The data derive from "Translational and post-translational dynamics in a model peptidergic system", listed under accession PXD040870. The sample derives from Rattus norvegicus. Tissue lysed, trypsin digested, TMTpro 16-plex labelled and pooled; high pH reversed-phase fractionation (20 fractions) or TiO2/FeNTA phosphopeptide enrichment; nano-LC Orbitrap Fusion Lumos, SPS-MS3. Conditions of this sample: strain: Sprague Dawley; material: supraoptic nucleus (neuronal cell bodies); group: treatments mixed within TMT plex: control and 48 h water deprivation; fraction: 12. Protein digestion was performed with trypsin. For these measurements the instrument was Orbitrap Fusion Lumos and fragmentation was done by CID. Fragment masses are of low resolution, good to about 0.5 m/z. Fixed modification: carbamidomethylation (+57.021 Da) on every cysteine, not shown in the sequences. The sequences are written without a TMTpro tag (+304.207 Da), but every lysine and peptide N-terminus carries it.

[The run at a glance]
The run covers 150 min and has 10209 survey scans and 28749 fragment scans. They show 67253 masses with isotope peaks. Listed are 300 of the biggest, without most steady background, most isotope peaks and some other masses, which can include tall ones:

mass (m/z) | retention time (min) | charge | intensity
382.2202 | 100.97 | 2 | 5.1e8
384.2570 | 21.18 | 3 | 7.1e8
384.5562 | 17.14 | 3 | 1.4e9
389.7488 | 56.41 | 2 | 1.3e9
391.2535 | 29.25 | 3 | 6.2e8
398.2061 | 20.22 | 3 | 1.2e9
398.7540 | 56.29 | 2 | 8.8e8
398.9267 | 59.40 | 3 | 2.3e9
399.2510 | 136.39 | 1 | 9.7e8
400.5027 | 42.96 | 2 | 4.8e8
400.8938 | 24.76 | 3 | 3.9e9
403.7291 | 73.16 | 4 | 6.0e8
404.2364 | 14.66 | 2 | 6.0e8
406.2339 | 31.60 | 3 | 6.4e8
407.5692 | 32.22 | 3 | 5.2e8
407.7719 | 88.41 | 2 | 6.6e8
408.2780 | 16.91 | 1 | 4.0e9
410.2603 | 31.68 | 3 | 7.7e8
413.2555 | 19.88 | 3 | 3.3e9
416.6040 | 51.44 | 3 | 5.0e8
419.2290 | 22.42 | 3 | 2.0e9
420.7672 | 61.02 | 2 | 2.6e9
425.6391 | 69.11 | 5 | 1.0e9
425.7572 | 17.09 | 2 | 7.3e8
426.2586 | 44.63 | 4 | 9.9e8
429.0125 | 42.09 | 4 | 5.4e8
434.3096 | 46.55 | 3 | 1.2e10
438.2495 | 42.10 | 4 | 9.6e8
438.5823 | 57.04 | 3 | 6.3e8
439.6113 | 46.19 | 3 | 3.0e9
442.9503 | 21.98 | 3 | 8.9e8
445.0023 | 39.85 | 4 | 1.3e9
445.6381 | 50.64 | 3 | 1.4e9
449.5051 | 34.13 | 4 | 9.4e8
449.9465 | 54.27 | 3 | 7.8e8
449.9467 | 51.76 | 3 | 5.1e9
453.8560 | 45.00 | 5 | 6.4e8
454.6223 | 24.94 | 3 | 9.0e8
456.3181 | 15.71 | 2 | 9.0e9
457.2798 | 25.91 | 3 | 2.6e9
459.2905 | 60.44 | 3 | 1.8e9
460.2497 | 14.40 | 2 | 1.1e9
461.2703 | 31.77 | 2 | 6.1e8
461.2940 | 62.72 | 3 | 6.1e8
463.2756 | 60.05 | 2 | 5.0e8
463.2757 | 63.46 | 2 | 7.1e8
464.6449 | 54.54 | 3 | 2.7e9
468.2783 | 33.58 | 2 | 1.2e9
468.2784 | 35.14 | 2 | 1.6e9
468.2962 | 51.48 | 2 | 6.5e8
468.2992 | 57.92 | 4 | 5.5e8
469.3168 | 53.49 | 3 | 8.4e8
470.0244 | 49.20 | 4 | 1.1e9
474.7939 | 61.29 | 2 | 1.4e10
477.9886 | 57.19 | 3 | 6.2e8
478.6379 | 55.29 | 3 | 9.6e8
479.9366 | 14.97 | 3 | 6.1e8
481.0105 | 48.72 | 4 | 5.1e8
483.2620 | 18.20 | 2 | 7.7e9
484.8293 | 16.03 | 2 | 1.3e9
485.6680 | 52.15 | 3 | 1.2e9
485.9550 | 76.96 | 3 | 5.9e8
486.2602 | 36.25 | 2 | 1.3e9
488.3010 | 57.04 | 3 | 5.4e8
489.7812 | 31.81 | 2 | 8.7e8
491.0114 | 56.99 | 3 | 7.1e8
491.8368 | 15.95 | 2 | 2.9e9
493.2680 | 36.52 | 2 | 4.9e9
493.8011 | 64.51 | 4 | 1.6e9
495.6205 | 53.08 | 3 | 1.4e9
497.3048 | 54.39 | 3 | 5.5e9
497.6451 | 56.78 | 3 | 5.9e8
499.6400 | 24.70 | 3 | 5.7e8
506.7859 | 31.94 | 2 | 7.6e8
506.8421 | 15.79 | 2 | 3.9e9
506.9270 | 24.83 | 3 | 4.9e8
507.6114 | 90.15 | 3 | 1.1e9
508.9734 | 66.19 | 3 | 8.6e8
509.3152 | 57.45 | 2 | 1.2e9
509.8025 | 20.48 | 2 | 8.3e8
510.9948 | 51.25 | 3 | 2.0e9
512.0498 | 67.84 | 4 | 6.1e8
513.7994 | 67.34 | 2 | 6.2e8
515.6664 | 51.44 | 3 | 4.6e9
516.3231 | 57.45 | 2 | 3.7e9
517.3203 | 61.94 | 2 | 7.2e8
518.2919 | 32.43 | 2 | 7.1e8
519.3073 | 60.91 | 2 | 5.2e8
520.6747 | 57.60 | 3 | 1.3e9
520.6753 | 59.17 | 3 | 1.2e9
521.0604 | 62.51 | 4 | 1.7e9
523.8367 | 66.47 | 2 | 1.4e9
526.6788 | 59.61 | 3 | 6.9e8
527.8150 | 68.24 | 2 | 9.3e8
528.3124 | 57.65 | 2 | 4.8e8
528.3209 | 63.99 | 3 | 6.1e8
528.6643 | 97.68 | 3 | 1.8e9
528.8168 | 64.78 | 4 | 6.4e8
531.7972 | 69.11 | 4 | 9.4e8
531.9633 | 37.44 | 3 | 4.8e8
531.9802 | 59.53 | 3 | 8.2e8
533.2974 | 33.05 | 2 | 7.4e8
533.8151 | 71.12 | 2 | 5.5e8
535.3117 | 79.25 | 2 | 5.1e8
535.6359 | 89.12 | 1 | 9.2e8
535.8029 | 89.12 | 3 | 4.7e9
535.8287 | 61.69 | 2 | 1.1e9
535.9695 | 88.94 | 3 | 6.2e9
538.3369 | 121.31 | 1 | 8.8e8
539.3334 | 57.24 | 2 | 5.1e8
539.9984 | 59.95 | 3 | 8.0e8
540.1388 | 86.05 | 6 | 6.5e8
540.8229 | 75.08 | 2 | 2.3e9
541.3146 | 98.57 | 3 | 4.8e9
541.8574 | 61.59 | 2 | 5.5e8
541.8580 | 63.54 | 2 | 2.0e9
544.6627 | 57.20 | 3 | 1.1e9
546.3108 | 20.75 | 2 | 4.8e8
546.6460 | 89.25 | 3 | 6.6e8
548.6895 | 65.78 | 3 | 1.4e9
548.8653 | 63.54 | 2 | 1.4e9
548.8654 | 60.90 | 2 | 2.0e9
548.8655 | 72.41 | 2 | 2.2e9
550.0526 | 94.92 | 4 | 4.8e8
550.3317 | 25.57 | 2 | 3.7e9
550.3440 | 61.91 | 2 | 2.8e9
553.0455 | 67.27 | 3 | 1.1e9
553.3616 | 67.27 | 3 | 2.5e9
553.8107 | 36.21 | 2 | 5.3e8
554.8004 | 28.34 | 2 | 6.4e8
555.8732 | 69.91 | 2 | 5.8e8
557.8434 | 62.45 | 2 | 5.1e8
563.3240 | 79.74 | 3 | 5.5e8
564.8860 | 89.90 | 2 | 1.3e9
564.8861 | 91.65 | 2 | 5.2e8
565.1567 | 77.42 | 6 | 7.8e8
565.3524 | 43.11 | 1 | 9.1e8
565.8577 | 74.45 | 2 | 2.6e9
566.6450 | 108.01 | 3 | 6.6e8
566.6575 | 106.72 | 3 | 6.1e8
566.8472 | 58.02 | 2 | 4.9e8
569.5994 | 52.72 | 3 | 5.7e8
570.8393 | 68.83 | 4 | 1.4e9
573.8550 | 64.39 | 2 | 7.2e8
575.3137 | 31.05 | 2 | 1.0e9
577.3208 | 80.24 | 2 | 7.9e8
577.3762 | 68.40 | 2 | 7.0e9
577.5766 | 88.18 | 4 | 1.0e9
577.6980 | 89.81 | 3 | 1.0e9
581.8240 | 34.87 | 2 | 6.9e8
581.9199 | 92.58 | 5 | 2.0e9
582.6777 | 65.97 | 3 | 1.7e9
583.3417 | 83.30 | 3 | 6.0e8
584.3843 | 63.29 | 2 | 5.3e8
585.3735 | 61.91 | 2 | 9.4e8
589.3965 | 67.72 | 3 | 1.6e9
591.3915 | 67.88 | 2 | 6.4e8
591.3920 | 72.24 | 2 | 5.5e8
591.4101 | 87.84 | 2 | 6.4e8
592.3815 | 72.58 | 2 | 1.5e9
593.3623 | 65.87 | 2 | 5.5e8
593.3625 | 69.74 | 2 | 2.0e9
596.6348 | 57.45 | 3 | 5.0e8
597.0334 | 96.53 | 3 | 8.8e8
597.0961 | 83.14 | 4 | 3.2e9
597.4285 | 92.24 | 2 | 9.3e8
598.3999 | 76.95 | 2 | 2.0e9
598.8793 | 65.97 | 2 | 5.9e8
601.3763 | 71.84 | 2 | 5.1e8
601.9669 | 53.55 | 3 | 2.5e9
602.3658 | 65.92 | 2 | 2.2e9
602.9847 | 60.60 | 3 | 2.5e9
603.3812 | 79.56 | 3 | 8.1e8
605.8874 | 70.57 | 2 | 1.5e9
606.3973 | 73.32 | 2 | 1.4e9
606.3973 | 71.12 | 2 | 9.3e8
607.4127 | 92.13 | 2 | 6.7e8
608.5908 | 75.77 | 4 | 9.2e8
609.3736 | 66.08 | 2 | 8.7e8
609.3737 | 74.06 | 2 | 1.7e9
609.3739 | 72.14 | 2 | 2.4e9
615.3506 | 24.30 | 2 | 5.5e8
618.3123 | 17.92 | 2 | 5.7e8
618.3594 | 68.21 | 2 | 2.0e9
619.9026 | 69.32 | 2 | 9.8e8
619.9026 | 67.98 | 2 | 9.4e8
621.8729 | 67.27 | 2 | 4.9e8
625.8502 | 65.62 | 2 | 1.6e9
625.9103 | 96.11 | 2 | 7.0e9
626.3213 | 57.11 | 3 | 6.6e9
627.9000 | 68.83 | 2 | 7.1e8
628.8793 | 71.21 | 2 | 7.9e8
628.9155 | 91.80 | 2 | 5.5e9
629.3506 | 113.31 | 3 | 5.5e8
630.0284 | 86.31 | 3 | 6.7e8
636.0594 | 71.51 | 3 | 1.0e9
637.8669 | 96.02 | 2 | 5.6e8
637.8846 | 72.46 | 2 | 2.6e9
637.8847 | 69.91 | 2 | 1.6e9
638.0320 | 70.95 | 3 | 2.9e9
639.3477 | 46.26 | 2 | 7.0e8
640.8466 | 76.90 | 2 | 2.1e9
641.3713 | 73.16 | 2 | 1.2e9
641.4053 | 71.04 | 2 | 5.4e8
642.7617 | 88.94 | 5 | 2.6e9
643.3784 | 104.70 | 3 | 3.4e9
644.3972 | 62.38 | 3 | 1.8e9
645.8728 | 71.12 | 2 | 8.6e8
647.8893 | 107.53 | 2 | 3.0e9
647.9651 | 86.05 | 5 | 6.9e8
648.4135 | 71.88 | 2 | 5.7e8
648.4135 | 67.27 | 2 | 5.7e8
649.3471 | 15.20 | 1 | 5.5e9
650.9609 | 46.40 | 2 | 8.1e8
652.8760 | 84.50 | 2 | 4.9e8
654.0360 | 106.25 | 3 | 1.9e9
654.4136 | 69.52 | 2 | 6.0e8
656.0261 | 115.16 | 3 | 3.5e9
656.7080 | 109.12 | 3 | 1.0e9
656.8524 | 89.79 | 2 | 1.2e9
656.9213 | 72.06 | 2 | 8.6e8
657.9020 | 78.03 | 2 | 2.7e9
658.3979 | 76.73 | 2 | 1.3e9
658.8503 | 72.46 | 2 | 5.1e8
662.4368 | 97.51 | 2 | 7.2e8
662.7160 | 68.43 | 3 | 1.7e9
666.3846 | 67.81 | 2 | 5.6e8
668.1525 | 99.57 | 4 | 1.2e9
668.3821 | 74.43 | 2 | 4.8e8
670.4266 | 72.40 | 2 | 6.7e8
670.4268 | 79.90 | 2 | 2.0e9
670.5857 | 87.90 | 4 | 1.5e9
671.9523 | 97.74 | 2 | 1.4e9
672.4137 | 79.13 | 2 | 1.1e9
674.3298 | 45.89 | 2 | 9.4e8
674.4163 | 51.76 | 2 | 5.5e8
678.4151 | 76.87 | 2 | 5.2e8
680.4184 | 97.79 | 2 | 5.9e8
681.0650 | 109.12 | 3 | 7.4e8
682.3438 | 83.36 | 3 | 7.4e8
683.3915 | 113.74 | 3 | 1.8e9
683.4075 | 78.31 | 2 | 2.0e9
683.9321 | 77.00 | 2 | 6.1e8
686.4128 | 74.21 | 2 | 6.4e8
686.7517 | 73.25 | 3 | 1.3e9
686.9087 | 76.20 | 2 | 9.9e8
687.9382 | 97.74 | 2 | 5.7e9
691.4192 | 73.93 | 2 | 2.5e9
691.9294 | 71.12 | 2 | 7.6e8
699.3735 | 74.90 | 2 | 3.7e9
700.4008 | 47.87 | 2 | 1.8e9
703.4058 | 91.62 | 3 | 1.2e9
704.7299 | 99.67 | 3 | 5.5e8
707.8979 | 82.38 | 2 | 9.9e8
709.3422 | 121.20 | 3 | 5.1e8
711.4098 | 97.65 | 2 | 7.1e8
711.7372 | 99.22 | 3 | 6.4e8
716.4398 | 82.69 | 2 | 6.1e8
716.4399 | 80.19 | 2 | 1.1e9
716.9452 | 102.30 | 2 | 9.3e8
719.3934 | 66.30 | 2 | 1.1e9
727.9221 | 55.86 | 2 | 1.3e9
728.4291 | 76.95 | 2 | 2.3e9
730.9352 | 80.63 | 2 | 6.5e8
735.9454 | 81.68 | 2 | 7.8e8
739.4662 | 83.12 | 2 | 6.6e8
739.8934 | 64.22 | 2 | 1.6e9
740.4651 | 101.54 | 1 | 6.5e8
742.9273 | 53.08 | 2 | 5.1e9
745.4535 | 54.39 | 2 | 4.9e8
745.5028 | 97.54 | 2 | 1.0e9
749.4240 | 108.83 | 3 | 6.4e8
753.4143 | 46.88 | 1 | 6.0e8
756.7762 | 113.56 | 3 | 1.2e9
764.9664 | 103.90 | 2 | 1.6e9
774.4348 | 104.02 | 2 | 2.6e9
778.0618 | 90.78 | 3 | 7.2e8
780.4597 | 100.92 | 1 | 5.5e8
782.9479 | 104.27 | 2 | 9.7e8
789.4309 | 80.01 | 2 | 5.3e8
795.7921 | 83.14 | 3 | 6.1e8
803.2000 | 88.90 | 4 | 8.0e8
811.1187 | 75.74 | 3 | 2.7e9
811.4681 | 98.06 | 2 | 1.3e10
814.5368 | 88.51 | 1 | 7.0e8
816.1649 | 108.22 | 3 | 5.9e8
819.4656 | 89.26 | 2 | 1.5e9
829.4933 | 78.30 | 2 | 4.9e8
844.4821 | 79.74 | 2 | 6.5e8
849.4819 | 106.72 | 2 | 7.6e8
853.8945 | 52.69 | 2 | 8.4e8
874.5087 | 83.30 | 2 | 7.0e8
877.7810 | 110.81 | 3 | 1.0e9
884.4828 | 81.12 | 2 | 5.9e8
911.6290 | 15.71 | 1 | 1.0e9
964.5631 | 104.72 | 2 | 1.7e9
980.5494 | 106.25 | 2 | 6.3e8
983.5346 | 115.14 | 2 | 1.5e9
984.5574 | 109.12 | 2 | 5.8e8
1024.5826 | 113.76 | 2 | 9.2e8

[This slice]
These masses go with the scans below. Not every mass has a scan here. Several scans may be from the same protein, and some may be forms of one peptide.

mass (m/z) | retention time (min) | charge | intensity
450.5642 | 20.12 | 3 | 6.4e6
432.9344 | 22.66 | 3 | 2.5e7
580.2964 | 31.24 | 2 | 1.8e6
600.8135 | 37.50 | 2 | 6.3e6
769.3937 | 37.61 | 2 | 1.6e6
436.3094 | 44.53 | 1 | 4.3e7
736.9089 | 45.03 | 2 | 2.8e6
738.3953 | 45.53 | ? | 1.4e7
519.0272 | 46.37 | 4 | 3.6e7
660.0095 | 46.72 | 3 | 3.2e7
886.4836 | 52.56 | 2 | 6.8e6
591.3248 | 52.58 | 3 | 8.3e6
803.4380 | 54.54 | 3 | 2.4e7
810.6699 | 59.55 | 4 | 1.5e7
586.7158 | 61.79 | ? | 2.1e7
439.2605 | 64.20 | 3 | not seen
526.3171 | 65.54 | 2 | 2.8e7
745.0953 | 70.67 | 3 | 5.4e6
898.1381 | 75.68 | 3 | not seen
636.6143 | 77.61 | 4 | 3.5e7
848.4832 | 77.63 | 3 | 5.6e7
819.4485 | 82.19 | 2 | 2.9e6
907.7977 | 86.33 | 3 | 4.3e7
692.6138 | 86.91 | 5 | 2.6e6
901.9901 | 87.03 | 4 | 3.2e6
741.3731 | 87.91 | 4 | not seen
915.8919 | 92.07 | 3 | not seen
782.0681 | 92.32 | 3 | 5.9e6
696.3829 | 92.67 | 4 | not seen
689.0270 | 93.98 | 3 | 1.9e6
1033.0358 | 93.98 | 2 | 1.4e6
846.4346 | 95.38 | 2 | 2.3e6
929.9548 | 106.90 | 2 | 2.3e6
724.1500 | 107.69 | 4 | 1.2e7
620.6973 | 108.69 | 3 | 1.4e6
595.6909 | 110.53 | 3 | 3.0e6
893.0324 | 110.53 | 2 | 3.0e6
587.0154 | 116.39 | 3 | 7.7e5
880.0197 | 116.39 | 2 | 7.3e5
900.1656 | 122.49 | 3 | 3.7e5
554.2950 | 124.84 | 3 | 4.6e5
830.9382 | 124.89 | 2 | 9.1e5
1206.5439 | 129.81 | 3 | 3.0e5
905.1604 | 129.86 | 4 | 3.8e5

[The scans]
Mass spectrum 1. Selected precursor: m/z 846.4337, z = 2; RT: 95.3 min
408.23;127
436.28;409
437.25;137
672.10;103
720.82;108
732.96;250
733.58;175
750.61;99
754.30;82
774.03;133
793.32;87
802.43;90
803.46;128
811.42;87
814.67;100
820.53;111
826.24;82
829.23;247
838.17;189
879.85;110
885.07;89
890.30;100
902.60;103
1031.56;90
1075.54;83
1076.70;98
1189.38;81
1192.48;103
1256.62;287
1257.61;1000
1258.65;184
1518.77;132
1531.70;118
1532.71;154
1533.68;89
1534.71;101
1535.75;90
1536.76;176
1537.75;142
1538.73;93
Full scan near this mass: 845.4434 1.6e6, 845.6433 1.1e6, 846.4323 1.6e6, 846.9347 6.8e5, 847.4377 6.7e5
Labelled peaks: y7 at 802.43, y11 at 1256.62, b1 at 436.28, b5 at 890.30, a1 at 408.23, a7 at 1075.54, b1 isotope at 437.25
Top hit: MPEEVVNAVEDR (confidence 0.60)
Source protein: Repulsive guidance molecule BMP co-receptor a (Rgma, D4A188), if the peptide is right

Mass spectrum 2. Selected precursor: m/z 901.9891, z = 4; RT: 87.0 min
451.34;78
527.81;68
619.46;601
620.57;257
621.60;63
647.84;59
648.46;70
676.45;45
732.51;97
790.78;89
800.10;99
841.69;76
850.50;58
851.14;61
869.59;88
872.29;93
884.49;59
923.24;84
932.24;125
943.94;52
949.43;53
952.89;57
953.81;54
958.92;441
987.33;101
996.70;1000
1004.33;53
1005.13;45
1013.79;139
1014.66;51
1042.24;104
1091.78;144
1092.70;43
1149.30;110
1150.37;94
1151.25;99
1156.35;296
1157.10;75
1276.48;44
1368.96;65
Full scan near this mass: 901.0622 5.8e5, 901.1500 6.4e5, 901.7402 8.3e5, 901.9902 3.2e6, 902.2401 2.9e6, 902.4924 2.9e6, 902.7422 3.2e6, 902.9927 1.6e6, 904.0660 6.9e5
Labelled peaks: y1 at 451.34, y3 at 619.46, y4 at 732.51, y5 at 869.59, y9^2+ at 647.84, y12^2+ at 790.78, y13^2+ at 872.29, y15^2+ at 1004.33, y20^2+ at 1276.48, b9^2+ at 800.10, b10^2+ at 850.50, b11^2+ at 932.24, b12^2+ at 1013.79, b13^2+ at 1042.24, b14^2+ at 1091.78, b15^2+ at 1156.35, b19^2+ at 1368.96, b20^3+ at 958.92, y22^3+ or b11-18^2+ at 923.24, y3 isotope at 620.57
Top hit: KTTDADETQTYYGVEPSLQHLPAK (confidence 0.99)
Source protein: Ermin (Ermn, Q5RJL0)

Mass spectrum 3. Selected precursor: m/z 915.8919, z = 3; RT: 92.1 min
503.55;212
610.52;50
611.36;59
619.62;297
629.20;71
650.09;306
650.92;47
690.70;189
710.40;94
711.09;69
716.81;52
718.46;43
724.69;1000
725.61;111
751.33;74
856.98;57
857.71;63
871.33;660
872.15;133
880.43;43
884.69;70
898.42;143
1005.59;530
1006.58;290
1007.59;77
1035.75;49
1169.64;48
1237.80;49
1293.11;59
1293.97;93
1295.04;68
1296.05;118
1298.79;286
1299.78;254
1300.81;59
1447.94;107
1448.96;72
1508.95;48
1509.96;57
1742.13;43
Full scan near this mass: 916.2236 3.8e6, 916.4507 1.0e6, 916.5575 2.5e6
Labelled peaks: y2 at 611.36, y6 at 1005.59, y6^2+ at 503.55, y9 at 1298.79, y9^2+ at 650.09, y11 at 1508.95, b5 at 718.46, b7 at 1237.80, b7^2+ at 619.62, b9 at 1447.94, b12^2+ at 871.33, b9^2+ or y3 at 724.69, y6 isotope at 1006.58, y9 isotope at 1299.78, b9 isotope at 1448.96
Top hit: AATGISKPLPPVPPSICK (confidence 0.90)
Source protein: MAP kinase-activating death domain protein (Madd, O08873)

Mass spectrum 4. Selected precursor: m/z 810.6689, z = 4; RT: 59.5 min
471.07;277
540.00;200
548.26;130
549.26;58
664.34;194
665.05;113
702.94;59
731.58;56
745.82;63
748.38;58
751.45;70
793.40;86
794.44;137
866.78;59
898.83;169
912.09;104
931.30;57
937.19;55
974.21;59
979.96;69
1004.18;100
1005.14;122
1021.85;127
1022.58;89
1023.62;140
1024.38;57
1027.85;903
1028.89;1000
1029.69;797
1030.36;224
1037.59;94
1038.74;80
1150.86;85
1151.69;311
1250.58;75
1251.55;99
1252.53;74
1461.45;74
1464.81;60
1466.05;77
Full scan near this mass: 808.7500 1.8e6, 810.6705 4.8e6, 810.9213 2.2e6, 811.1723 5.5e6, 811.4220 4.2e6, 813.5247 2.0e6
Labelled peaks: y3^2+ at 471.07, y7^2+ at 866.78, y8^2+ at 931.30, y9^3+ at 664.34, b2 at 548.26, b4 at 748.38, b8 at 1250.58, b14^2+ at 1150.86, y4-18 at 1037.59, b2 isotope at 549.26
Top hit: QDAEEEEDEEDEKDKGK (confidence 0.99)
Source protein: Nuclear migration protein nudC (Nudc, Q63525)

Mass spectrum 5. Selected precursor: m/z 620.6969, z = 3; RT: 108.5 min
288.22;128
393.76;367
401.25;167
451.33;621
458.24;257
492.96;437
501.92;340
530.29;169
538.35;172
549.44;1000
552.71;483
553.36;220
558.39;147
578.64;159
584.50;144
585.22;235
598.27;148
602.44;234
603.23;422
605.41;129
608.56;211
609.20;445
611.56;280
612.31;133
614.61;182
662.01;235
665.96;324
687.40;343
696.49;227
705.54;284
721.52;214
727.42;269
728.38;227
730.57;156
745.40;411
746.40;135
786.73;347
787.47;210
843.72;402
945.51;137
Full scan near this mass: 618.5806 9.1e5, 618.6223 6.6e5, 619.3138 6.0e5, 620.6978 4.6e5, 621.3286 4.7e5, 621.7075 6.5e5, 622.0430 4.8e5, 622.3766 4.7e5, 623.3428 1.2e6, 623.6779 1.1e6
Labelled peaks: y2 at 288.22, y3 at 401.25, y4 at 530.29, y6 at 745.40, y8 at 945.51, b4 at 687.40, b7^2+ at 501.92, b8^2+ at 558.39, b10^2+ at 665.96, b11^2+ at 730.57, b13^2+ at 843.72, y6-18 at 727.42, b7-18^2+ at 492.96, b8-18^2+ at 549.44, b11-18^2+ at 721.52, b12^2+ or b5 at 786.73, y6 isotope at 746.40
Top hit: TPALVESLNTEILR (confidence 0.99)
Source protein: ATP binding cassette subfamily A member 9 (Abca9, A0A0G2K3S4)

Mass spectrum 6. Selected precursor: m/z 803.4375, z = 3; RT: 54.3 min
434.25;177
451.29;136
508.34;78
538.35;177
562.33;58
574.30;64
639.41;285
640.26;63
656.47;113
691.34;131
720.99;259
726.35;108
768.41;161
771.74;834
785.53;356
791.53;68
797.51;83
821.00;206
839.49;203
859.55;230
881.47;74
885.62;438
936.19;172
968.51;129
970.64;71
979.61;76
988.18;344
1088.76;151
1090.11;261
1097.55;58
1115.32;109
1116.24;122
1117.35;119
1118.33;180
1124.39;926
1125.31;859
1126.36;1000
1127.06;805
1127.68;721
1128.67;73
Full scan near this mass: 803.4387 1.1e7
Labelled peaks: y1 at 451.29, y2 at 538.35, y3 at 639.41, y4 at 768.41, y5 at 839.49, y6 at 968.51, y7 at 1097.55, y10^2+ at 859.55, y13^2+ at 988.18, b1 at 434.25, b3 at 562.33, b4 at 691.34, b7^2+ at 656.47, b8^2+ at 720.99, b9^2+ at 785.53, b10^2+ at 821.00, b11^2+ at 885.62, b12^2+ at 936.19, b13-18^2+ at 970.64, precursor-18^3+ at 797.51, y3 isotope at 640.26
Top hit: EGAETSKEEAETSK (confidence 0.99)
Source protein: Mitochondria-localized glutamic acid-rich protein (Mgarp, D4A4W7)

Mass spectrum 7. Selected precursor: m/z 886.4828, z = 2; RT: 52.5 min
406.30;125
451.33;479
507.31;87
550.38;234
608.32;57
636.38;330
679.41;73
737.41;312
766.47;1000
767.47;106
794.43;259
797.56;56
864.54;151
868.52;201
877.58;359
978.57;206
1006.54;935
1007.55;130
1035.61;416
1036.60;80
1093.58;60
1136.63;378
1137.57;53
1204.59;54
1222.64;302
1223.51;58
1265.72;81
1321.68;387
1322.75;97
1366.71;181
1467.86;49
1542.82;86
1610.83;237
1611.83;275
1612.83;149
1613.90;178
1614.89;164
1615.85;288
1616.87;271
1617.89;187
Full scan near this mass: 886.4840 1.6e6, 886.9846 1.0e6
Labelled peaks: y1 at 451.33, y2 at 550.38, y3 at 679.41, y4 at 766.47, y6 at 978.57, y7 at 1035.61, y8 at 1136.63, y9 at 1265.72, y10 at 1366.71, b1 at 406.30, b2 at 507.31, b3 at 636.38, b4 at 737.41, b5 at 794.43, b7 at 1006.54, b8 at 1093.58, b9 at 1222.64, b10 at 1321.68, y5-17 at 864.54, b9-18 at 1204.59, a3 at 608.32, precursor-18^2+ at 877.58, y4 isotope at 767.47, b7 isotope at 1007.55, y7 isotope at 1036.60, y8 isotope at 1137.57, b9 isotope at 1223.51, b10 isotope at 1322.75
Top hit: TTETGPDSEVK (confidence 0.99)
Source protein: Band 4.1-like protein 1 (Epb41l1, Q9WTP0)

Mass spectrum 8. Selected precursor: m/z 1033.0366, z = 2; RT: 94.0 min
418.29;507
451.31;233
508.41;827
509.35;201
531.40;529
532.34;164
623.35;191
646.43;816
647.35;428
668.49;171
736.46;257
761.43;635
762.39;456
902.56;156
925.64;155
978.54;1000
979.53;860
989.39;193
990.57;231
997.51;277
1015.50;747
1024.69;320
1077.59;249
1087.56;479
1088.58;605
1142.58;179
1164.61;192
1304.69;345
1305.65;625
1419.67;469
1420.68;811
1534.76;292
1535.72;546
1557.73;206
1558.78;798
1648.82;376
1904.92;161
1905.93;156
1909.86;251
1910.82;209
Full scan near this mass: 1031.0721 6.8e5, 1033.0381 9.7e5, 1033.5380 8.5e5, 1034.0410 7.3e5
Labelled peaks: y1 at 451.31, y2 at 508.41, y3 at 623.35, y6 at 978.54, y8 at 1304.69, y9 at 1419.67, y10 at 1534.76, b1 at 418.29, b2 at 531.40, b3 at 646.43, b4 at 761.43, b6 at 1087.56, b10 at 1557.73, y2 isotope at 509.35, b2 isotope at 532.34, b3 isotope at 647.35
Top hit: IIN(deam)DYYPEEDGK (confidence 0.99)
Source protein: Eukaryotic translation initiation factor 3 subunit B (Eif3b, Q4G061)

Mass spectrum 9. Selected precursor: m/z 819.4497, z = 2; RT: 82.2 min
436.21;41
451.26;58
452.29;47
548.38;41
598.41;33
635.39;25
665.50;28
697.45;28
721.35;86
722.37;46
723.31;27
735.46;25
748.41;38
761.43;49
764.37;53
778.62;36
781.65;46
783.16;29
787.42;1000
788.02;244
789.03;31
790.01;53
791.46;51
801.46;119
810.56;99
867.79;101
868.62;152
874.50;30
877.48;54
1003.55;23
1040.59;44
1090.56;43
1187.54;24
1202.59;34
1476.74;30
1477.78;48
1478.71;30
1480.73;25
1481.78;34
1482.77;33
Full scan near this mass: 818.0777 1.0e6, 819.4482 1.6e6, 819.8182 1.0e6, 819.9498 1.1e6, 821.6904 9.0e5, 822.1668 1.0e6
Labelled peaks: y1 at 451.26, y2 at 598.41, y3 at 761.43, y4 at 874.50, y5 at 1003.55, y7 at 1202.59, b1 at 436.21, b3 at 635.39, b4 at 764.37, b5 at 877.48, b6 at 1040.59, b7 at 1187.54, precursor-18^2+ at 810.56
Top hit: MAQELYM(ox)K (confidence 0.90)
Source protein: Eukaryotic translation initiation factor 3 subunit B (Eif3b, Q4G061)

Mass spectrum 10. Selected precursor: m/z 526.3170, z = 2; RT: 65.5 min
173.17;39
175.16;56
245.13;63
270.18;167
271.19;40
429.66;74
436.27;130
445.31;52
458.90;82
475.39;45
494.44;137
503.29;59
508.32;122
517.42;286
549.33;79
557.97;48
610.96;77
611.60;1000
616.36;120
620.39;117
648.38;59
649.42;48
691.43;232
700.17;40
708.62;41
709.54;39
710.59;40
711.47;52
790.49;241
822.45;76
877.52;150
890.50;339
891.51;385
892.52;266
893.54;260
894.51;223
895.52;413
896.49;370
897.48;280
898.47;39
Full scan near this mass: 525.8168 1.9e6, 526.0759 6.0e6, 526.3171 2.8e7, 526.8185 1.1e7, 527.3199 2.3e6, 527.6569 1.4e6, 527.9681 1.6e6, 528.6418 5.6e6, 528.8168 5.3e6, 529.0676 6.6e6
Labelled peaks: y1 at 175.16, y5 at 503.29, y6 at 616.36, b1 at 436.27, b2 at 549.33, b3 at 620.39, b4 at 691.43, b5 at 790.49, b6 at 877.52, y2-17 at 245.13, precursor-18^2+ at 517.42
Top hit: MLAAVSR (confidence 0.99)
Source protein: Pyruvate dehydrogenase E1 component subunit alpha, somatic form, mitochondrial (Pdha1, P26284)

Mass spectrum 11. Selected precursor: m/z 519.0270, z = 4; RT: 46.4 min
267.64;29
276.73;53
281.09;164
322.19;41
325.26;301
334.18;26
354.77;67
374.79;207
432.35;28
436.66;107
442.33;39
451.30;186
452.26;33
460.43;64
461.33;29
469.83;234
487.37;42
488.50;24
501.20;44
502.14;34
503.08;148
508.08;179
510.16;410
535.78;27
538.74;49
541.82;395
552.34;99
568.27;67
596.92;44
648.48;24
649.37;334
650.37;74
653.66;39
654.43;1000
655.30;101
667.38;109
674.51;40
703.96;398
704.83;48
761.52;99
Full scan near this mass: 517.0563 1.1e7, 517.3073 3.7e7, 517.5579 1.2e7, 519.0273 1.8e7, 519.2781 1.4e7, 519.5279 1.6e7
Labelled peaks: y1 at 451.30, y2 at 552.34, y3 at 667.38, b1 at 442.33, b9^2+ at 596.92, b10^2+ at 654.43, b10^3+ at 436.66, b11^2+ at 703.96, b12^2+ at 761.52, b12^3+ at 508.08, b13^3+ at 541.82, y6^2+ or b11^3+ at 469.83, y1 isotope at 452.26
Top hit: HHEGGVDVGDVDTK (confidence 0.99)
Source protein: ATP-citrate synthase (Acly, P16638)

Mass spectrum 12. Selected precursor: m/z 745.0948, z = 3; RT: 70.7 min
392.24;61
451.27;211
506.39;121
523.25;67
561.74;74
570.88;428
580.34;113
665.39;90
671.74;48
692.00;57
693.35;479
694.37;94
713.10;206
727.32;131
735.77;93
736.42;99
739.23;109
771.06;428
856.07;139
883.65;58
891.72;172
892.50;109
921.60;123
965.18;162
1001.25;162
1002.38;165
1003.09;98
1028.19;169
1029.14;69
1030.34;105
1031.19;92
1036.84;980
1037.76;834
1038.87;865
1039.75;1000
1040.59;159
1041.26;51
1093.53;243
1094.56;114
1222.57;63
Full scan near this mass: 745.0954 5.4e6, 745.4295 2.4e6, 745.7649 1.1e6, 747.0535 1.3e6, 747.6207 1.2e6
Labelled peaks: y1 at 451.27, y2 at 883.65, y3^2+ at 506.39, y4^2+ at 570.88, y6^2+ at 671.74, y8^2+ at 771.06, y10^2+ at 856.07, y11^2+ at 921.60, b1 at 392.24, b2 at 523.25, b3 at 580.34, b4 at 693.35, b8 at 1093.53, b9 at 1222.57, a4 at 665.39, precursor-18^3+ at 739.23, b4 isotope at 694.37, b8 isotope at 1094.56
Top hit: SMGLPTSDEQKK (confidence 0.99)
Source protein: Nuclear migration protein nudC (Nudc, Q63525)

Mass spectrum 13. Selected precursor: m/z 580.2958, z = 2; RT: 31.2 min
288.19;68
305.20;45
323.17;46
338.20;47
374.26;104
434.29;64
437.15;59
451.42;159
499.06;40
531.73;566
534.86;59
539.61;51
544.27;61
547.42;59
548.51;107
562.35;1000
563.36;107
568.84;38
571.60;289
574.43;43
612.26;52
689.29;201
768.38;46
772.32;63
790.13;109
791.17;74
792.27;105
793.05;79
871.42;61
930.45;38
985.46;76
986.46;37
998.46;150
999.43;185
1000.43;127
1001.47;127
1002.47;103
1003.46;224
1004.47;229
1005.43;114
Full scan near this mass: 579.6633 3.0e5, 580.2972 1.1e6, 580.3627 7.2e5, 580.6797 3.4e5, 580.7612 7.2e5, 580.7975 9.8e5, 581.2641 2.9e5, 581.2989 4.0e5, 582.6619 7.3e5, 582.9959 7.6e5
Labelled peaks: y6 at 768.38, b3 at 612.26, b4 at 772.32, b5 at 871.42, b6 at 985.46, precursor-18^2+ at 571.60, b6 isotope at 986.46
Top hit: SGYCVNR (confidence 0.98)
Source protein: Snurportin-1 (Snupn, Q68FP5)

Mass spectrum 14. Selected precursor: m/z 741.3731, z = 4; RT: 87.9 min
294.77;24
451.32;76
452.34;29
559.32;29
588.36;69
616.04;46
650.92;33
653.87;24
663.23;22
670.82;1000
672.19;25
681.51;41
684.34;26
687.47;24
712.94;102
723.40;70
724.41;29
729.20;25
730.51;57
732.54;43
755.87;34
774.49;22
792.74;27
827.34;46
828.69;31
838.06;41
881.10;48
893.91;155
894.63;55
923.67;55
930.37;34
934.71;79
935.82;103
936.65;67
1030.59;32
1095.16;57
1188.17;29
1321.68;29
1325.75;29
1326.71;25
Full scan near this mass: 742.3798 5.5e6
Labelled peaks: none
Top hit: no reliable match

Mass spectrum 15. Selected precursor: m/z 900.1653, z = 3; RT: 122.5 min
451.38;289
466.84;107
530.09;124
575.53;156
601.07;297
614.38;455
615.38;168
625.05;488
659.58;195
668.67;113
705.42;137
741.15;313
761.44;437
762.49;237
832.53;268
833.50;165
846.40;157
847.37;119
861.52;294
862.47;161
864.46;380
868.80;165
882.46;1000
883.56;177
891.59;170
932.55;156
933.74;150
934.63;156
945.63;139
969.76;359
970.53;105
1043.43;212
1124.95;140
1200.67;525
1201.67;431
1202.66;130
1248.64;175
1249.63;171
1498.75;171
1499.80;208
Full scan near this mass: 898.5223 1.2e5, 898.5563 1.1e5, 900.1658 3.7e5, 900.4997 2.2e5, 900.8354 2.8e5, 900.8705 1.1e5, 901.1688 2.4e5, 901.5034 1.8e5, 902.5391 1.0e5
Labelled peaks: y1 at 451.38, y2 at 614.38, y3 at 761.44, y4 at 832.53, y5 at 945.63, y8 at 1200.67, y8^2+ at 601.07, b4 at 705.42, b6 at 861.52, b7 at 932.55, b7^2+ at 466.84, b9^2+ at 575.53, b10 at 1248.64, b10^2+ at 625.05, b11^2+ at 668.67, b12 at 1498.75, b17^2+ at 969.76, b18^2+ at 1043.43, b19^2+ at 1124.95, b11-18^2+ at 659.58, b12-18^2+ at 741.15, y2 isotope at 615.38, y4 isotope at 833.50, b6 isotope at 862.47, y8 isotope at 1201.67, b10 isotope at 1249.63
Top hit: SSLIGVACGVSYPSALAFYK (confidence 0.99)
Source protein: Complex I assembly factor TMEM126B, mitochondrial (Tmem126b, B2RZD2)

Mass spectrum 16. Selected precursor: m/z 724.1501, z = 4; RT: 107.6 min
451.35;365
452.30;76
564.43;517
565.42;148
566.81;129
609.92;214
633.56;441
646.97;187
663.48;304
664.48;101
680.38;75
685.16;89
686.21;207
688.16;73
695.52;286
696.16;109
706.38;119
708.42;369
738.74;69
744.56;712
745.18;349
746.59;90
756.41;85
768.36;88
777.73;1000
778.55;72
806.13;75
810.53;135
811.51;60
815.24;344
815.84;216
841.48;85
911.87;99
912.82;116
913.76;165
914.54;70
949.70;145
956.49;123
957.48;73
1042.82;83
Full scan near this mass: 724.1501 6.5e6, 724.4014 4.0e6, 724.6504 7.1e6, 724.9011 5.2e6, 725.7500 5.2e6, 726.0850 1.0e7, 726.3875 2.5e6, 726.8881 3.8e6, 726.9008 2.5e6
Labelled peaks: y1 at 451.35, y2 at 564.43, y3 at 663.48, y4 at 810.53, y11^3+ at 646.97, y12^3+ at 685.16, b1 at 452.30, b4 at 841.48, b5 at 956.49, b9^3+ at 566.81, b10^3+ at 609.92, b11^2+ at 949.70, b11^3+ at 633.56, b12^2+ at 1042.82, b13^3+ at 744.56, b14^3+ at 777.73, b15^3+ or y15^3+ at 815.24, y2 isotope at 565.42, y3 isotope at 664.48, y4 isotope at 811.51, b5 isotope at 957.48
Top hit: FFLEN(deam)GKHDEAWM(ox)VLK (confidence 0.95)
Source protein: Synaptic vesicle glycoprotein 2A (Sv2a, Q02563)

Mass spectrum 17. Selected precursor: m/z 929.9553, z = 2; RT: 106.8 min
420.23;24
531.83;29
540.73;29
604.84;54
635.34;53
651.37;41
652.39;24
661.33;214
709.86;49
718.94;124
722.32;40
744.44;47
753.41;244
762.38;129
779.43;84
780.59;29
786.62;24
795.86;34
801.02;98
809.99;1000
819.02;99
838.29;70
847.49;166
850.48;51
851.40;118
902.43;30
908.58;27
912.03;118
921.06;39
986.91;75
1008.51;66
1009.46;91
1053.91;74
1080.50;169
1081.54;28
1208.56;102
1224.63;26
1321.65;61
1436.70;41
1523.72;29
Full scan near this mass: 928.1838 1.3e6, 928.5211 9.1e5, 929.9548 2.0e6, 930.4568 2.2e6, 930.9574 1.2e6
Labelled peaks: y6 at 651.37, y7 at 779.43, y8 at 850.48, y10 at 1008.51, y12 at 1224.63, b1 at 420.23, b3 at 635.34, b4 at 722.32, b5 at 851.40, b6 at 908.58, b7 at 1009.46, b8 at 1080.50, b9 at 1208.56, b10 at 1321.65, b11 at 1436.70, b12 at 1523.72, y7-17 at 762.38, precursor-18^2+ at 921.06, y7 isotope at 780.59, b8 isotope at 1081.54
Top hit: DSQSEGTAQLDSIGF (confidence 0.99)
Source protein: Rho GTPase-activating protein 26 (Arhgap26, A0A8I6APL5)

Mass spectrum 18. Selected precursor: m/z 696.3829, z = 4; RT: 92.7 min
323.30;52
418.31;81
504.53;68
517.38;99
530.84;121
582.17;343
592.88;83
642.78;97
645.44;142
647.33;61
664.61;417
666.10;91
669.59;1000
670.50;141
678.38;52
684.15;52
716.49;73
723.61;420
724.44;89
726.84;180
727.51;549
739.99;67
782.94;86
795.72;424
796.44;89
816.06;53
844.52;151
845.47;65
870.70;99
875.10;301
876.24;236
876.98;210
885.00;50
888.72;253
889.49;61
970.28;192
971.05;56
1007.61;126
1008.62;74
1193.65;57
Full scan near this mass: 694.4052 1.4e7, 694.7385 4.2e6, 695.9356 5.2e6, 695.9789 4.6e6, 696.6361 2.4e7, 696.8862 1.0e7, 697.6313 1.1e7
Labelled peaks: y8^2+ at 669.59, y9^2+ at 726.84, y10^2+ at 795.72, y10^3+ at 530.84, y11^2+ at 888.72, y11^3+ at 592.88, y12^2+ at 970.28, y12^3+ at 647.33, b1 at 418.31, b2 at 517.38, b3 at 645.44, b3^2+ at 323.30, b4 at 716.49, b5 at 844.52, b6 at 1007.61, b6^2+ at 504.53, b7 at 1193.65, b8^2+ at 666.10, b9^2+ at 723.61, b13^3+ at 739.99, b14^3+ at 782.94, b15^3+ at 816.06, y5-17 at 678.38, b5 isotope at 845.47, b6 isotope at 1008.62
Top hit: LVQAQYWHDPIKEEVYR (confidence 0.99)
Source protein: Palmitoyl-protein thioesterase 1 (Ppt1, P45479)

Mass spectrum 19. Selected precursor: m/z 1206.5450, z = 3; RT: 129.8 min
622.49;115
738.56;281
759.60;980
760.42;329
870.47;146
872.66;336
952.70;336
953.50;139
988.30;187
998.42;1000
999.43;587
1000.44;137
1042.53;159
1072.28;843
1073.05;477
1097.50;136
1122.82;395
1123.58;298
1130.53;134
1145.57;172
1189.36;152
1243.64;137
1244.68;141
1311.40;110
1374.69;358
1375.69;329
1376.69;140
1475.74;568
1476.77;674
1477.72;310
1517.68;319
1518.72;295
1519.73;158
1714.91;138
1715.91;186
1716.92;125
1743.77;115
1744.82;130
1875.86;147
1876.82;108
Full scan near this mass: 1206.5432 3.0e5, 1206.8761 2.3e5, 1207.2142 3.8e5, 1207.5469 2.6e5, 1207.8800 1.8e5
Labelled peaks: y9 at 998.42, y10 at 1097.50, y14 at 1517.68, y14^2+ at 759.60, y16^2+ at 872.66, y17^2+ at 952.70, y18^2+ at 988.30, y20^2+ at 1072.28, y21^2+ at 1122.82, y23^2+ at 1244.68, b4 at 870.47, b6 at 1130.53, b7 at 1243.64, b7^2+ at 622.49, b9 at 1475.74, b9^2+ at 738.56, b12 at 1714.91, b8 or y25^2+ at 1374.69, y16 or b28^2+ at 1743.77, y9 isotope at 999.43, y14 isotope at 1518.72
Top hit: CEYLMELMTPAACPEPPPEVPTDGDHDEL (confidence 0.90)
Source protein: Glucosidase 2 subunit beta (Prkcsh, F7EM53)

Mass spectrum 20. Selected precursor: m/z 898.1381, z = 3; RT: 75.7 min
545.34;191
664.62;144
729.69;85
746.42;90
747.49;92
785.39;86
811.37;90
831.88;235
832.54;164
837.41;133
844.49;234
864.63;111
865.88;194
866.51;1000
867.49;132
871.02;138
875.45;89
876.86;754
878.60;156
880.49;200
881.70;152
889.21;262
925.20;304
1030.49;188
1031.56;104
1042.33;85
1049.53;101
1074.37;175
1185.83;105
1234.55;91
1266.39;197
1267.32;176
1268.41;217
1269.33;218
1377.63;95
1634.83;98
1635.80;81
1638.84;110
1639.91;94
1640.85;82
Labelled peaks: y5 at 545.34, y16^2+ at 832.54, b7^2+ at 664.62, b15^2+ at 1074.37, b3-17 at 864.63
Top hit: KGSM(ox)ISVMSSEGNVDSPVSR isolated at M+1 (confidence 0.30); KGSMISVM(ox)SSEGNVDSPVSR isolated at M+1 (confidence 0.15)
Source protein: Neurofibromin (Nf1, P97526), if the peptide is right

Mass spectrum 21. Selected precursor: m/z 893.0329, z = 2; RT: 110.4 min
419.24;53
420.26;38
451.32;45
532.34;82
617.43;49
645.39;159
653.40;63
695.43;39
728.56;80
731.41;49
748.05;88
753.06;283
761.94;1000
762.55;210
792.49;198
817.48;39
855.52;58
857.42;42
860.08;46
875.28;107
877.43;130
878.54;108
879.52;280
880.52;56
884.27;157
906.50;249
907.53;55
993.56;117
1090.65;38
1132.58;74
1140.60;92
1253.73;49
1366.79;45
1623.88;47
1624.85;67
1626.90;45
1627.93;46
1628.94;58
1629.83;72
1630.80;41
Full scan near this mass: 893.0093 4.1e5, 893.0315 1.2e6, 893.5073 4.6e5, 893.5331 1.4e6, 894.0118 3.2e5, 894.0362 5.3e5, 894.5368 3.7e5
Labelled peaks: y3 at 695.43, y5 at 879.52, y6 at 993.56, y7 at 1140.60, y8 at 1253.73, y9 at 1366.79, b1 at 419.24, b2 at 532.34, b3 at 645.39, b4 at 792.49, b5 at 906.50, b7 at 1090.65, b8^2+ at 761.94, b8-18^2+ at 753.06, a3 at 617.43, precursor-18^2+ at 884.27, y5 isotope at 880.52, b5 isotope at 907.53
Top hit: NLLFNPSKPF (confidence 0.99)
Source protein: Neurofibromin (Nf1, P97526)

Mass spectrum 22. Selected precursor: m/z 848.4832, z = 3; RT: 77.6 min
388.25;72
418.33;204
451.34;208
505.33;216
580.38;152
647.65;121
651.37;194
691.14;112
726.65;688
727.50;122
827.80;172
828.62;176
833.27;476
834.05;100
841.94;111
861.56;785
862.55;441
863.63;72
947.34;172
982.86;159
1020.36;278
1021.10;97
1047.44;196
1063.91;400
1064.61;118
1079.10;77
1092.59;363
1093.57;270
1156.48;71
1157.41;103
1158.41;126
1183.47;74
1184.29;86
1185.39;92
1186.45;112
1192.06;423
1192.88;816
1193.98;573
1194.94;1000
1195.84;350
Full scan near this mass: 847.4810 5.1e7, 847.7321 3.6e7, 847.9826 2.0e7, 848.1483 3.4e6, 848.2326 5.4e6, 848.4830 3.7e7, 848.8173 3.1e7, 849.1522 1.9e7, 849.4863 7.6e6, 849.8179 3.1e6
Labelled peaks: y1 at 451.34, y2 at 580.38, y3 at 651.37, y5 at 861.56, y6^2+ at 647.65, y7^2+ at 691.14, y8^2+ at 726.65, y13^2+ at 1020.36, y14^2+ at 1063.91, b1 at 418.33, b2 at 505.33, b7 at 1092.59, b10^2+ at 841.94, b12^2+ at 947.34, b13^2+ at 982.86, b14^2+ at 1047.44, y5 isotope at 862.55, b7 isotope at 1093.57
Top hit: LSPTNCDASKPLAEK (confidence 0.99)
Source protein: Histidine-rich glycoprotein (Hrgl1, A6JS41)

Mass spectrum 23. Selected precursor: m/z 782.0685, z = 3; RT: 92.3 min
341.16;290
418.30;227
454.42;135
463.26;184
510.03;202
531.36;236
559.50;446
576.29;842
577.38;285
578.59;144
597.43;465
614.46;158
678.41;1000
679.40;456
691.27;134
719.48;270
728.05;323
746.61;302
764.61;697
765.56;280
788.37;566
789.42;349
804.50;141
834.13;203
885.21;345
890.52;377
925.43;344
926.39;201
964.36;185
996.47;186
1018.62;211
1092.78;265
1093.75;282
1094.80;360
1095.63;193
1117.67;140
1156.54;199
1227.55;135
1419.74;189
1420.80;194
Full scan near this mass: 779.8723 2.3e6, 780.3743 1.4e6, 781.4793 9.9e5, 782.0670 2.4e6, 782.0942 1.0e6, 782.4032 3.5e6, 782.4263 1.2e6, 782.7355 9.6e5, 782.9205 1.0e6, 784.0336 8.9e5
Labelled peaks: y3 at 463.26, y4 at 576.29, y5 at 691.27, y6 at 788.37, y7 at 925.43, y8 at 996.47, y9 at 1156.54, y10 at 1227.55, y10^2+ at 614.46, y12^2+ at 728.05, y14^2+ at 834.13, y16^2+ at 964.36, b1 at 418.30, b2 at 531.36, b3 at 678.41, b5 at 890.52, b6 at 1018.62, b6^2+ at 510.03, b7 at 1117.67, b7^2+ at 559.50, b10 at 1419.74, b13^2+ at 885.21, y4 isotope at 577.38, b3 isotope at 679.40, y6 isotope at 789.42, y7 isotope at 926.39, b10 isotope at 1420.80
Top hit: ILFPDQVACAHPDICQR (confidence 0.99)
Source protein: Sodium/myo-inositol cotransporter 2 (Slc5a11, Q9Z1F2)

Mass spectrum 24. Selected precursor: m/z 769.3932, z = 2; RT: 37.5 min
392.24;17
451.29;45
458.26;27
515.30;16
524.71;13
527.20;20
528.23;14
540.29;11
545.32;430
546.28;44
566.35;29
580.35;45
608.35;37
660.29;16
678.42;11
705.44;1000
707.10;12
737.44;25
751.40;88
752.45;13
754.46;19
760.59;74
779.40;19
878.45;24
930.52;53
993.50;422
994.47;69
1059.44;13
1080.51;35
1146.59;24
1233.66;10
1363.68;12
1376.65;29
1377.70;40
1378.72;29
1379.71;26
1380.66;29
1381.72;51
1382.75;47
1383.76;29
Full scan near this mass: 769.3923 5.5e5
Labelled peaks: y4 at 458.26, y5 at 545.32, y9 at 930.52, y11 at 1146.59, b1 at 392.24, b3 at 608.35, b5 at 779.40, b6 at 878.45, b7 at 993.50, b8 at 1080.51, b11 at 1363.68, a2 at 451.29, a3 at 580.35, a5 at 751.40, precursor-18^2+ at 760.59, y5 isotope at 546.28, b7 isotope at 994.47
Top hit: SSEGNVDSPVSR (confidence 0.99)
Source protein: Neurofibromin (Nf1, P97526)

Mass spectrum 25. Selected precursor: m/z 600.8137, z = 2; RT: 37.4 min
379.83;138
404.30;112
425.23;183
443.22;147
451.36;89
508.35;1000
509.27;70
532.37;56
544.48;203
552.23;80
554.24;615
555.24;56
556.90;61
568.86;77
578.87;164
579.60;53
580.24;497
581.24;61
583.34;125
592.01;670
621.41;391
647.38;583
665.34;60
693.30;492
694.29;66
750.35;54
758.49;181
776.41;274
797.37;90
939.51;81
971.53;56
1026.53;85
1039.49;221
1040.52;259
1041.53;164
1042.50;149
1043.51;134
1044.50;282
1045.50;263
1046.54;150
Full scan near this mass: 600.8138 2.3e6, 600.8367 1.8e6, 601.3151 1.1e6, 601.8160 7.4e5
Labelled peaks: y3 at 425.23, y4 at 554.24, y6 at 797.37, b1 at 404.30, b2 at 532.37, b3 at 647.38, b4 at 776.41, b5 at 939.51, b6 at 1026.53, b4-18 at 758.49, precursor-18^2+ at 592.01, y4 isotope at 555.24
Top hit: VQDEYSR (confidence 0.99)
Source protein: Synaptic vesicle glycoprotein 2A (Sv2a, Q02563)

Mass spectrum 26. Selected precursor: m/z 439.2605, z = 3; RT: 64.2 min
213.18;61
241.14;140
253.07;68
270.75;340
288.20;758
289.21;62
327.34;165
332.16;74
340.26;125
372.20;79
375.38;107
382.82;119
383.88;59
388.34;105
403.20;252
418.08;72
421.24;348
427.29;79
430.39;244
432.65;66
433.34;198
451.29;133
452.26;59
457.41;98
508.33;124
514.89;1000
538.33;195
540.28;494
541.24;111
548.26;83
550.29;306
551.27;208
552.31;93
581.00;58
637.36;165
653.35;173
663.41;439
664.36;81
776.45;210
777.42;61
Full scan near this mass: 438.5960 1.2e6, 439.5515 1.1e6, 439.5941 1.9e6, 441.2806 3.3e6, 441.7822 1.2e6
Labelled peaks: y2 at 288.20, y3 at 403.20, y4 at 540.28, y4^2+ at 270.75, y5 at 653.35, y5^2+ at 327.34, b3 at 550.29, b4 at 663.41, b4^2+ at 332.16, b5 at 776.45, b6^2+ at 457.41, b7^2+ at 514.89, a2 at 451.29, precursor-18^3+ at 433.34, y4 isotope at 541.24, b4 isotope at 664.36, b5 isotope at 777.42
Top hit: SSALLHDLR (confidence 0.99)
Source protein: MAP kinase-activating death domain protein (Madd, O08873)

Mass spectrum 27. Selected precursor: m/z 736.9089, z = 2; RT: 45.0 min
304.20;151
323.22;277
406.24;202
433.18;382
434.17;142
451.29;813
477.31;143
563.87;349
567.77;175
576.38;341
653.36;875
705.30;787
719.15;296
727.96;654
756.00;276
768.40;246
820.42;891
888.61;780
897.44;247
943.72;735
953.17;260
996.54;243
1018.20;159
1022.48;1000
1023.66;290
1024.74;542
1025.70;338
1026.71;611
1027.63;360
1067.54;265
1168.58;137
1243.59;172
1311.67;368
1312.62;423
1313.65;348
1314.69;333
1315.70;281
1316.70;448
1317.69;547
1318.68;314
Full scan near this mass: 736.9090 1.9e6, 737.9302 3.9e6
Labelled peaks: y1 at 451.29, y3 at 653.36, y4 at 768.40, y5 at 897.44, y6 at 996.54, y7 at 1067.54, b1 at 406.24, b2 at 477.31, b3 at 576.38, b4 at 705.30, b5 at 820.42, b7 at 1022.48, precursor-18^2+ at 727.96, b7 isotope at 1023.66
Top hit: TAVEDSDK (confidence 0.99)
Source protein: Proline-serine-threonine phosphatase-interacting protein 2 (Pstpip2, A6KMX0)

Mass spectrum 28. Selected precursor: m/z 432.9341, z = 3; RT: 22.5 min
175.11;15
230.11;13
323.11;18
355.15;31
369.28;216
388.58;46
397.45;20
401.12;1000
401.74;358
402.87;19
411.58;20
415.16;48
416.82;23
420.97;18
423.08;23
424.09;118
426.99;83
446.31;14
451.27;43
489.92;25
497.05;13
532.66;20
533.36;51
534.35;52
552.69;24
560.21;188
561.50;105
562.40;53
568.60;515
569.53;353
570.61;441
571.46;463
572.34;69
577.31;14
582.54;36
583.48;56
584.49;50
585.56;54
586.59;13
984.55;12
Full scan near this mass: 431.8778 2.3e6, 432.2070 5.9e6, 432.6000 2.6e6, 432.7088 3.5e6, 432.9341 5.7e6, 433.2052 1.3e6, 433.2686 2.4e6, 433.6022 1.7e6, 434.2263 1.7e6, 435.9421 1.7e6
Labelled peaks: none
Top hit: no peptide assigned

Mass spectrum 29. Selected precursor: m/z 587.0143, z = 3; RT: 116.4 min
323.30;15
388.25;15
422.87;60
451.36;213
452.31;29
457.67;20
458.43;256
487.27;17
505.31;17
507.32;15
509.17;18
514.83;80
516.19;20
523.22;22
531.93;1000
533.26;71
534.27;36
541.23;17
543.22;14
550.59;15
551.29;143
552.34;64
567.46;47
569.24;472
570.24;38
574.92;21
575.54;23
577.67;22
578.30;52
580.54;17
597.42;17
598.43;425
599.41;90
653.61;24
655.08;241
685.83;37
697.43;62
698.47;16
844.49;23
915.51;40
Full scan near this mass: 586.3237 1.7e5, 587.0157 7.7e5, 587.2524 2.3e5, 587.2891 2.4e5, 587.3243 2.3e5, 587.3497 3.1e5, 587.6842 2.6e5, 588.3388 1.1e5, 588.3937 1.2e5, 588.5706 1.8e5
Labelled peaks: y1 at 451.36, y2 at 598.43, y3 at 697.43, b7^2+ at 531.93, y5^2+ or b6^2+ at 458.43, b9^2+ or y9-17^2+ at 655.08, y1 isotope at 452.31, y2 isotope at 599.41, y3 isotope at 698.47
Top hit: EPELAAFVFK (confidence 0.99)
Source protein: TIAM Rac1 associated GEF 1 (Tiam1, A0ABK0LCY7)

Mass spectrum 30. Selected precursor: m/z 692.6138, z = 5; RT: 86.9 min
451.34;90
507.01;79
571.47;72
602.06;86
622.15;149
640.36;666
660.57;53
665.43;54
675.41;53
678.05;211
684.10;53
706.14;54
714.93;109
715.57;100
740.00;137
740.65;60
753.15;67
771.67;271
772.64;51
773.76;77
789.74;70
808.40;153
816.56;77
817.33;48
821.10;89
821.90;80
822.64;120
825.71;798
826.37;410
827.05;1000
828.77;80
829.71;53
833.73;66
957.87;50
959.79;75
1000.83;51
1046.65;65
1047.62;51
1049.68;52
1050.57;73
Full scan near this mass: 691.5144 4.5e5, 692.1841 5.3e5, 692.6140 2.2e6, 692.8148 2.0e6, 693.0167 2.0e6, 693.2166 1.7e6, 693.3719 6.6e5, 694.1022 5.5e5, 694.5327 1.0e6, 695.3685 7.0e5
Labelled peaks: y1 at 451.34, y3^2+ at 507.01, y5^2+ at 622.15, y7^2+ at 714.93, y8^2+ at 771.67, y12^2+ at 1000.83, b9^2+ at 828.77, b11^2+ at 959.79, b11^3+ at 640.36, b12^3+ at 678.05, b14^3+ at 740.00, b10^3+ or y10^3+ at 602.06
Top hit: QRPEVIKPVFDLGETEEKK (confidence 0.98)
Source protein: a variant or close relative of MAP kinase-activating death domain protein (Madd, O08873)

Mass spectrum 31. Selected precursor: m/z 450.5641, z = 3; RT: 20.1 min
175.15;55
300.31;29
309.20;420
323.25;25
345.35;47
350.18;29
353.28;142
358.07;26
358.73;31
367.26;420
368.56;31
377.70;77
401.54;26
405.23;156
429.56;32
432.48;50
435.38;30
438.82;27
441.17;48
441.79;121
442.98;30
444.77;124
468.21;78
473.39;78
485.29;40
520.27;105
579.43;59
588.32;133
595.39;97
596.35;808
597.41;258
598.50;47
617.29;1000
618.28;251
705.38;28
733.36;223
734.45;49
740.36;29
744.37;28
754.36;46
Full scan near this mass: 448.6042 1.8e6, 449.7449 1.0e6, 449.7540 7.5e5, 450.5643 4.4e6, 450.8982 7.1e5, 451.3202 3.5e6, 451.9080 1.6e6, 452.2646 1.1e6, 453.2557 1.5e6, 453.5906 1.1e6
Labelled peaks: y1 at 175.15, y3 at 405.23, y4 at 520.27, y5 at 617.29, y5^2+ at 309.20, y6 at 754.36, y6^2+ at 377.70, y7^2+ at 441.79, b1 at 468.21, b2 at 596.35, b3 at 733.36, b3^2+ at 367.26, b5^2+ at 473.39, b7^2+ at 588.32, a3 at 705.38, precursor-18^3+ at 444.77, b2 isotope at 597.41, y5 isotope at 618.28, b3 isotope at 734.45
Top hit: YQHPDTER (confidence 0.99)
Source protein: Unconventional myosin-IXb (Myo9b, Q63358)

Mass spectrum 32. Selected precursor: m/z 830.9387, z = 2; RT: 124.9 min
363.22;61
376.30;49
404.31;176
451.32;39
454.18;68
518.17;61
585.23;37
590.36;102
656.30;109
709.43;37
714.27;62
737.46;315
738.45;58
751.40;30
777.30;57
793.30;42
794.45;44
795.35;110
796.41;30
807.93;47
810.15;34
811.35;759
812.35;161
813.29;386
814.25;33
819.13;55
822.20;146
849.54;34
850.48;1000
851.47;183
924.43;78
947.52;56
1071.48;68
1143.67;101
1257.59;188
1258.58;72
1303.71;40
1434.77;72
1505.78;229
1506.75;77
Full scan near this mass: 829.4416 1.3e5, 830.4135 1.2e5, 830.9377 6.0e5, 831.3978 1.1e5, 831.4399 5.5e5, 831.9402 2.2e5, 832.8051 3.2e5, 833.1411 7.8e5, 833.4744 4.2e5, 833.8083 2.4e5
Labelled peaks: y4 at 518.17, y6 at 714.27, y7 at 811.35, y8 at 924.43, y9 at 1071.48, y10 at 1257.59, b1 at 404.31, b2 at 590.36, b3 at 737.46, b4 at 850.48, b5 at 947.52, b7 at 1143.67, b8 at 1303.71, b9 at 1434.77, b10 at 1505.78, y7-18 at 793.30, a1 at 376.30, a3 at 709.43, precursor-18^2+ at 822.20, b3 isotope at 738.45, y7 isotope at 812.35, b4 isotope at 851.47, y10 isotope at 1258.58, b10 isotope at 1506.75
Top hit: VWFLPPVCMAH (confidence 0.99)
Source protein: Family with sequence similarity 120 member A (Fam120a, D4AB03)

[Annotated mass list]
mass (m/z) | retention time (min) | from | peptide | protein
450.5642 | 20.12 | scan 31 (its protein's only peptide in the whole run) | YQHPDTER | Myo9b (rests on one peptide)
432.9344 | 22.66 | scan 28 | unassigned | -
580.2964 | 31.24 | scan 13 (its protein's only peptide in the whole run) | SGYCVNR | Snupn (rests on one peptide)
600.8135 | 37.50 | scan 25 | VQDEYSR | Sv2a
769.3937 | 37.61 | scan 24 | SSEGNVDSPVSR | Nf1
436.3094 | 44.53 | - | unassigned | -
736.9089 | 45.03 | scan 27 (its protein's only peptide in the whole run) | TAVEDSDK | Pstpip2 (rests on one peptide)
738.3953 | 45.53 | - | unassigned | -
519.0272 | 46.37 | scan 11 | HHEGGVDVGDVDTK | Acly
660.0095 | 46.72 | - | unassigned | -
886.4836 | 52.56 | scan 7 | TTETGPDSEVK | Epb41l1
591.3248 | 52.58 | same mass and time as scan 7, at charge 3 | TTETGPDSEVK | Epb41l1
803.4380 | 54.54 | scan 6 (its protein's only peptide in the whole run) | EGAETSKEEAETSK | Mgarp (rests on one peptide)
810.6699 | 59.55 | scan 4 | QDAEEEEDEEDEKDKGK | Nudc
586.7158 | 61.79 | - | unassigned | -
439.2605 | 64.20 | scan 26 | SSALLHDLR | Madd
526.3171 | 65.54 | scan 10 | MLAAVSR | Pdha1
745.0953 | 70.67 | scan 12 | SMGLPTSDEQKK | Nudc
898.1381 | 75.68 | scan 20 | KGSM(ox)ISVMSSEGNVDSPVSR isolated at M+1 (only a guess) | Nf1, if the peptide is right
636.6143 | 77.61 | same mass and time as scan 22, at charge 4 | LSPTNCDASKPLAEK | Hrgl1
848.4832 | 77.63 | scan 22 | LSPTNCDASKPLAEK | Hrgl1
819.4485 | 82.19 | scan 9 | MAQELYM(ox)K | Eif3b
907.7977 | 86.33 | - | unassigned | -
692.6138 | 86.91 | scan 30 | QRPEVIKPVFDLGETEEKK | a variant or close relative of Madd
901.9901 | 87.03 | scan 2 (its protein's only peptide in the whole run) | KTTDADETQTYYGVEPSLQHLPAK | Ermn (rests on one peptide)
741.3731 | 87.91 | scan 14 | unassigned | -
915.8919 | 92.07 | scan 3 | AATGISKPLPPVPPSICK | Madd
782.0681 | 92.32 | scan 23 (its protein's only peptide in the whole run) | ILFPDQVACAHPDICQR | Slc5a11 (rests on one peptide)
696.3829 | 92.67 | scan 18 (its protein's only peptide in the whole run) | LVQAQYWHDPIKEEVYR | Ppt1 (rests on one peptide)
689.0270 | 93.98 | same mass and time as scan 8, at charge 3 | IIN(deam)DYYPEEDGK | Eif3b
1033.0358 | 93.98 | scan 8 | IIN(deam)DYYPEEDGK | Eif3b
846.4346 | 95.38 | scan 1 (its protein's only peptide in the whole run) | MPEEVVNAVEDR (uncertain) | Rgma, if the peptide is right (rests on one peptide)
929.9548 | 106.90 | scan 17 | DSQSEGTAQLDSIGF | Arhgap26
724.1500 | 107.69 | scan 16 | FFLEN(deam)GKHDEAWM(ox)VLK | Sv2a
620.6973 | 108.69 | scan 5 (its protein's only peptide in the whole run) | TPALVESLNTEILR | Abca9 (rests on one peptide)
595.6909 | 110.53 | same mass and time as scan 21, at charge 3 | NLLFNPSKPF | Nf1
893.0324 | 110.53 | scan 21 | NLLFNPSKPF | Nf1
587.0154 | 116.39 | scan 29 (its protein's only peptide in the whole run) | EPELAAFVFK | Tiam1 (rests on one peptide)
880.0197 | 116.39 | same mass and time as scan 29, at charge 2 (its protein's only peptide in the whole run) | EPELAAFVFK | Tiam1 (rests on one peptide)
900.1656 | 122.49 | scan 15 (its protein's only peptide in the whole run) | SSLIGVACGVSYPSALAFYK | Tmem126b (rests on one peptide)
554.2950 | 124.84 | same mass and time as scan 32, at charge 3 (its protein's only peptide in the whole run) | VWFLPPVCMAH | Fam120a (rests on one peptide)
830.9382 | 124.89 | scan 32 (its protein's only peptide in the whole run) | VWFLPPVCMAH | Fam120a (rests on one peptide)
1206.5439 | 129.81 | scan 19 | CEYLMELMTPAACPEPPPEVPTDGDHDEL | Prkcsh
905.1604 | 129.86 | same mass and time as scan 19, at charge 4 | CEYLMELMTPAACPEPPPEVPTDGDHDEL | Prkcsh

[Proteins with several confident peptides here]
- Scans 3, 26 and 30: 3 peptides of MAP kinase-activating death domain protein (Madd, O08873) or of its close relatives.
- Scans 4 and 12: 2 peptides of Nuclear migration protein nudC (Nudc, Q63525). These scans cover residues 143-159 and 299-310 of its 332 residues.
- Scans 8 and 9: 2 peptides of Eukaryotic translation initiation factor 3 subunit B (Eif3b, Q4G061). These scans cover residues 200-211 and 746-753 of its 797 residues.
- Scans 16 and 25: 2 peptides of Synaptic vesicle glycoprotein 2A (Sv2a, Q02563). These scans cover residues 37-43 and 360-375 of its 742 residues.
- Scans 21 and 24: 2 peptides of Neurofibromin (Nf1, P97526). These scans cover residues 355-364 and 884-895 of its 2820 residues. Scan 20 may belong here too.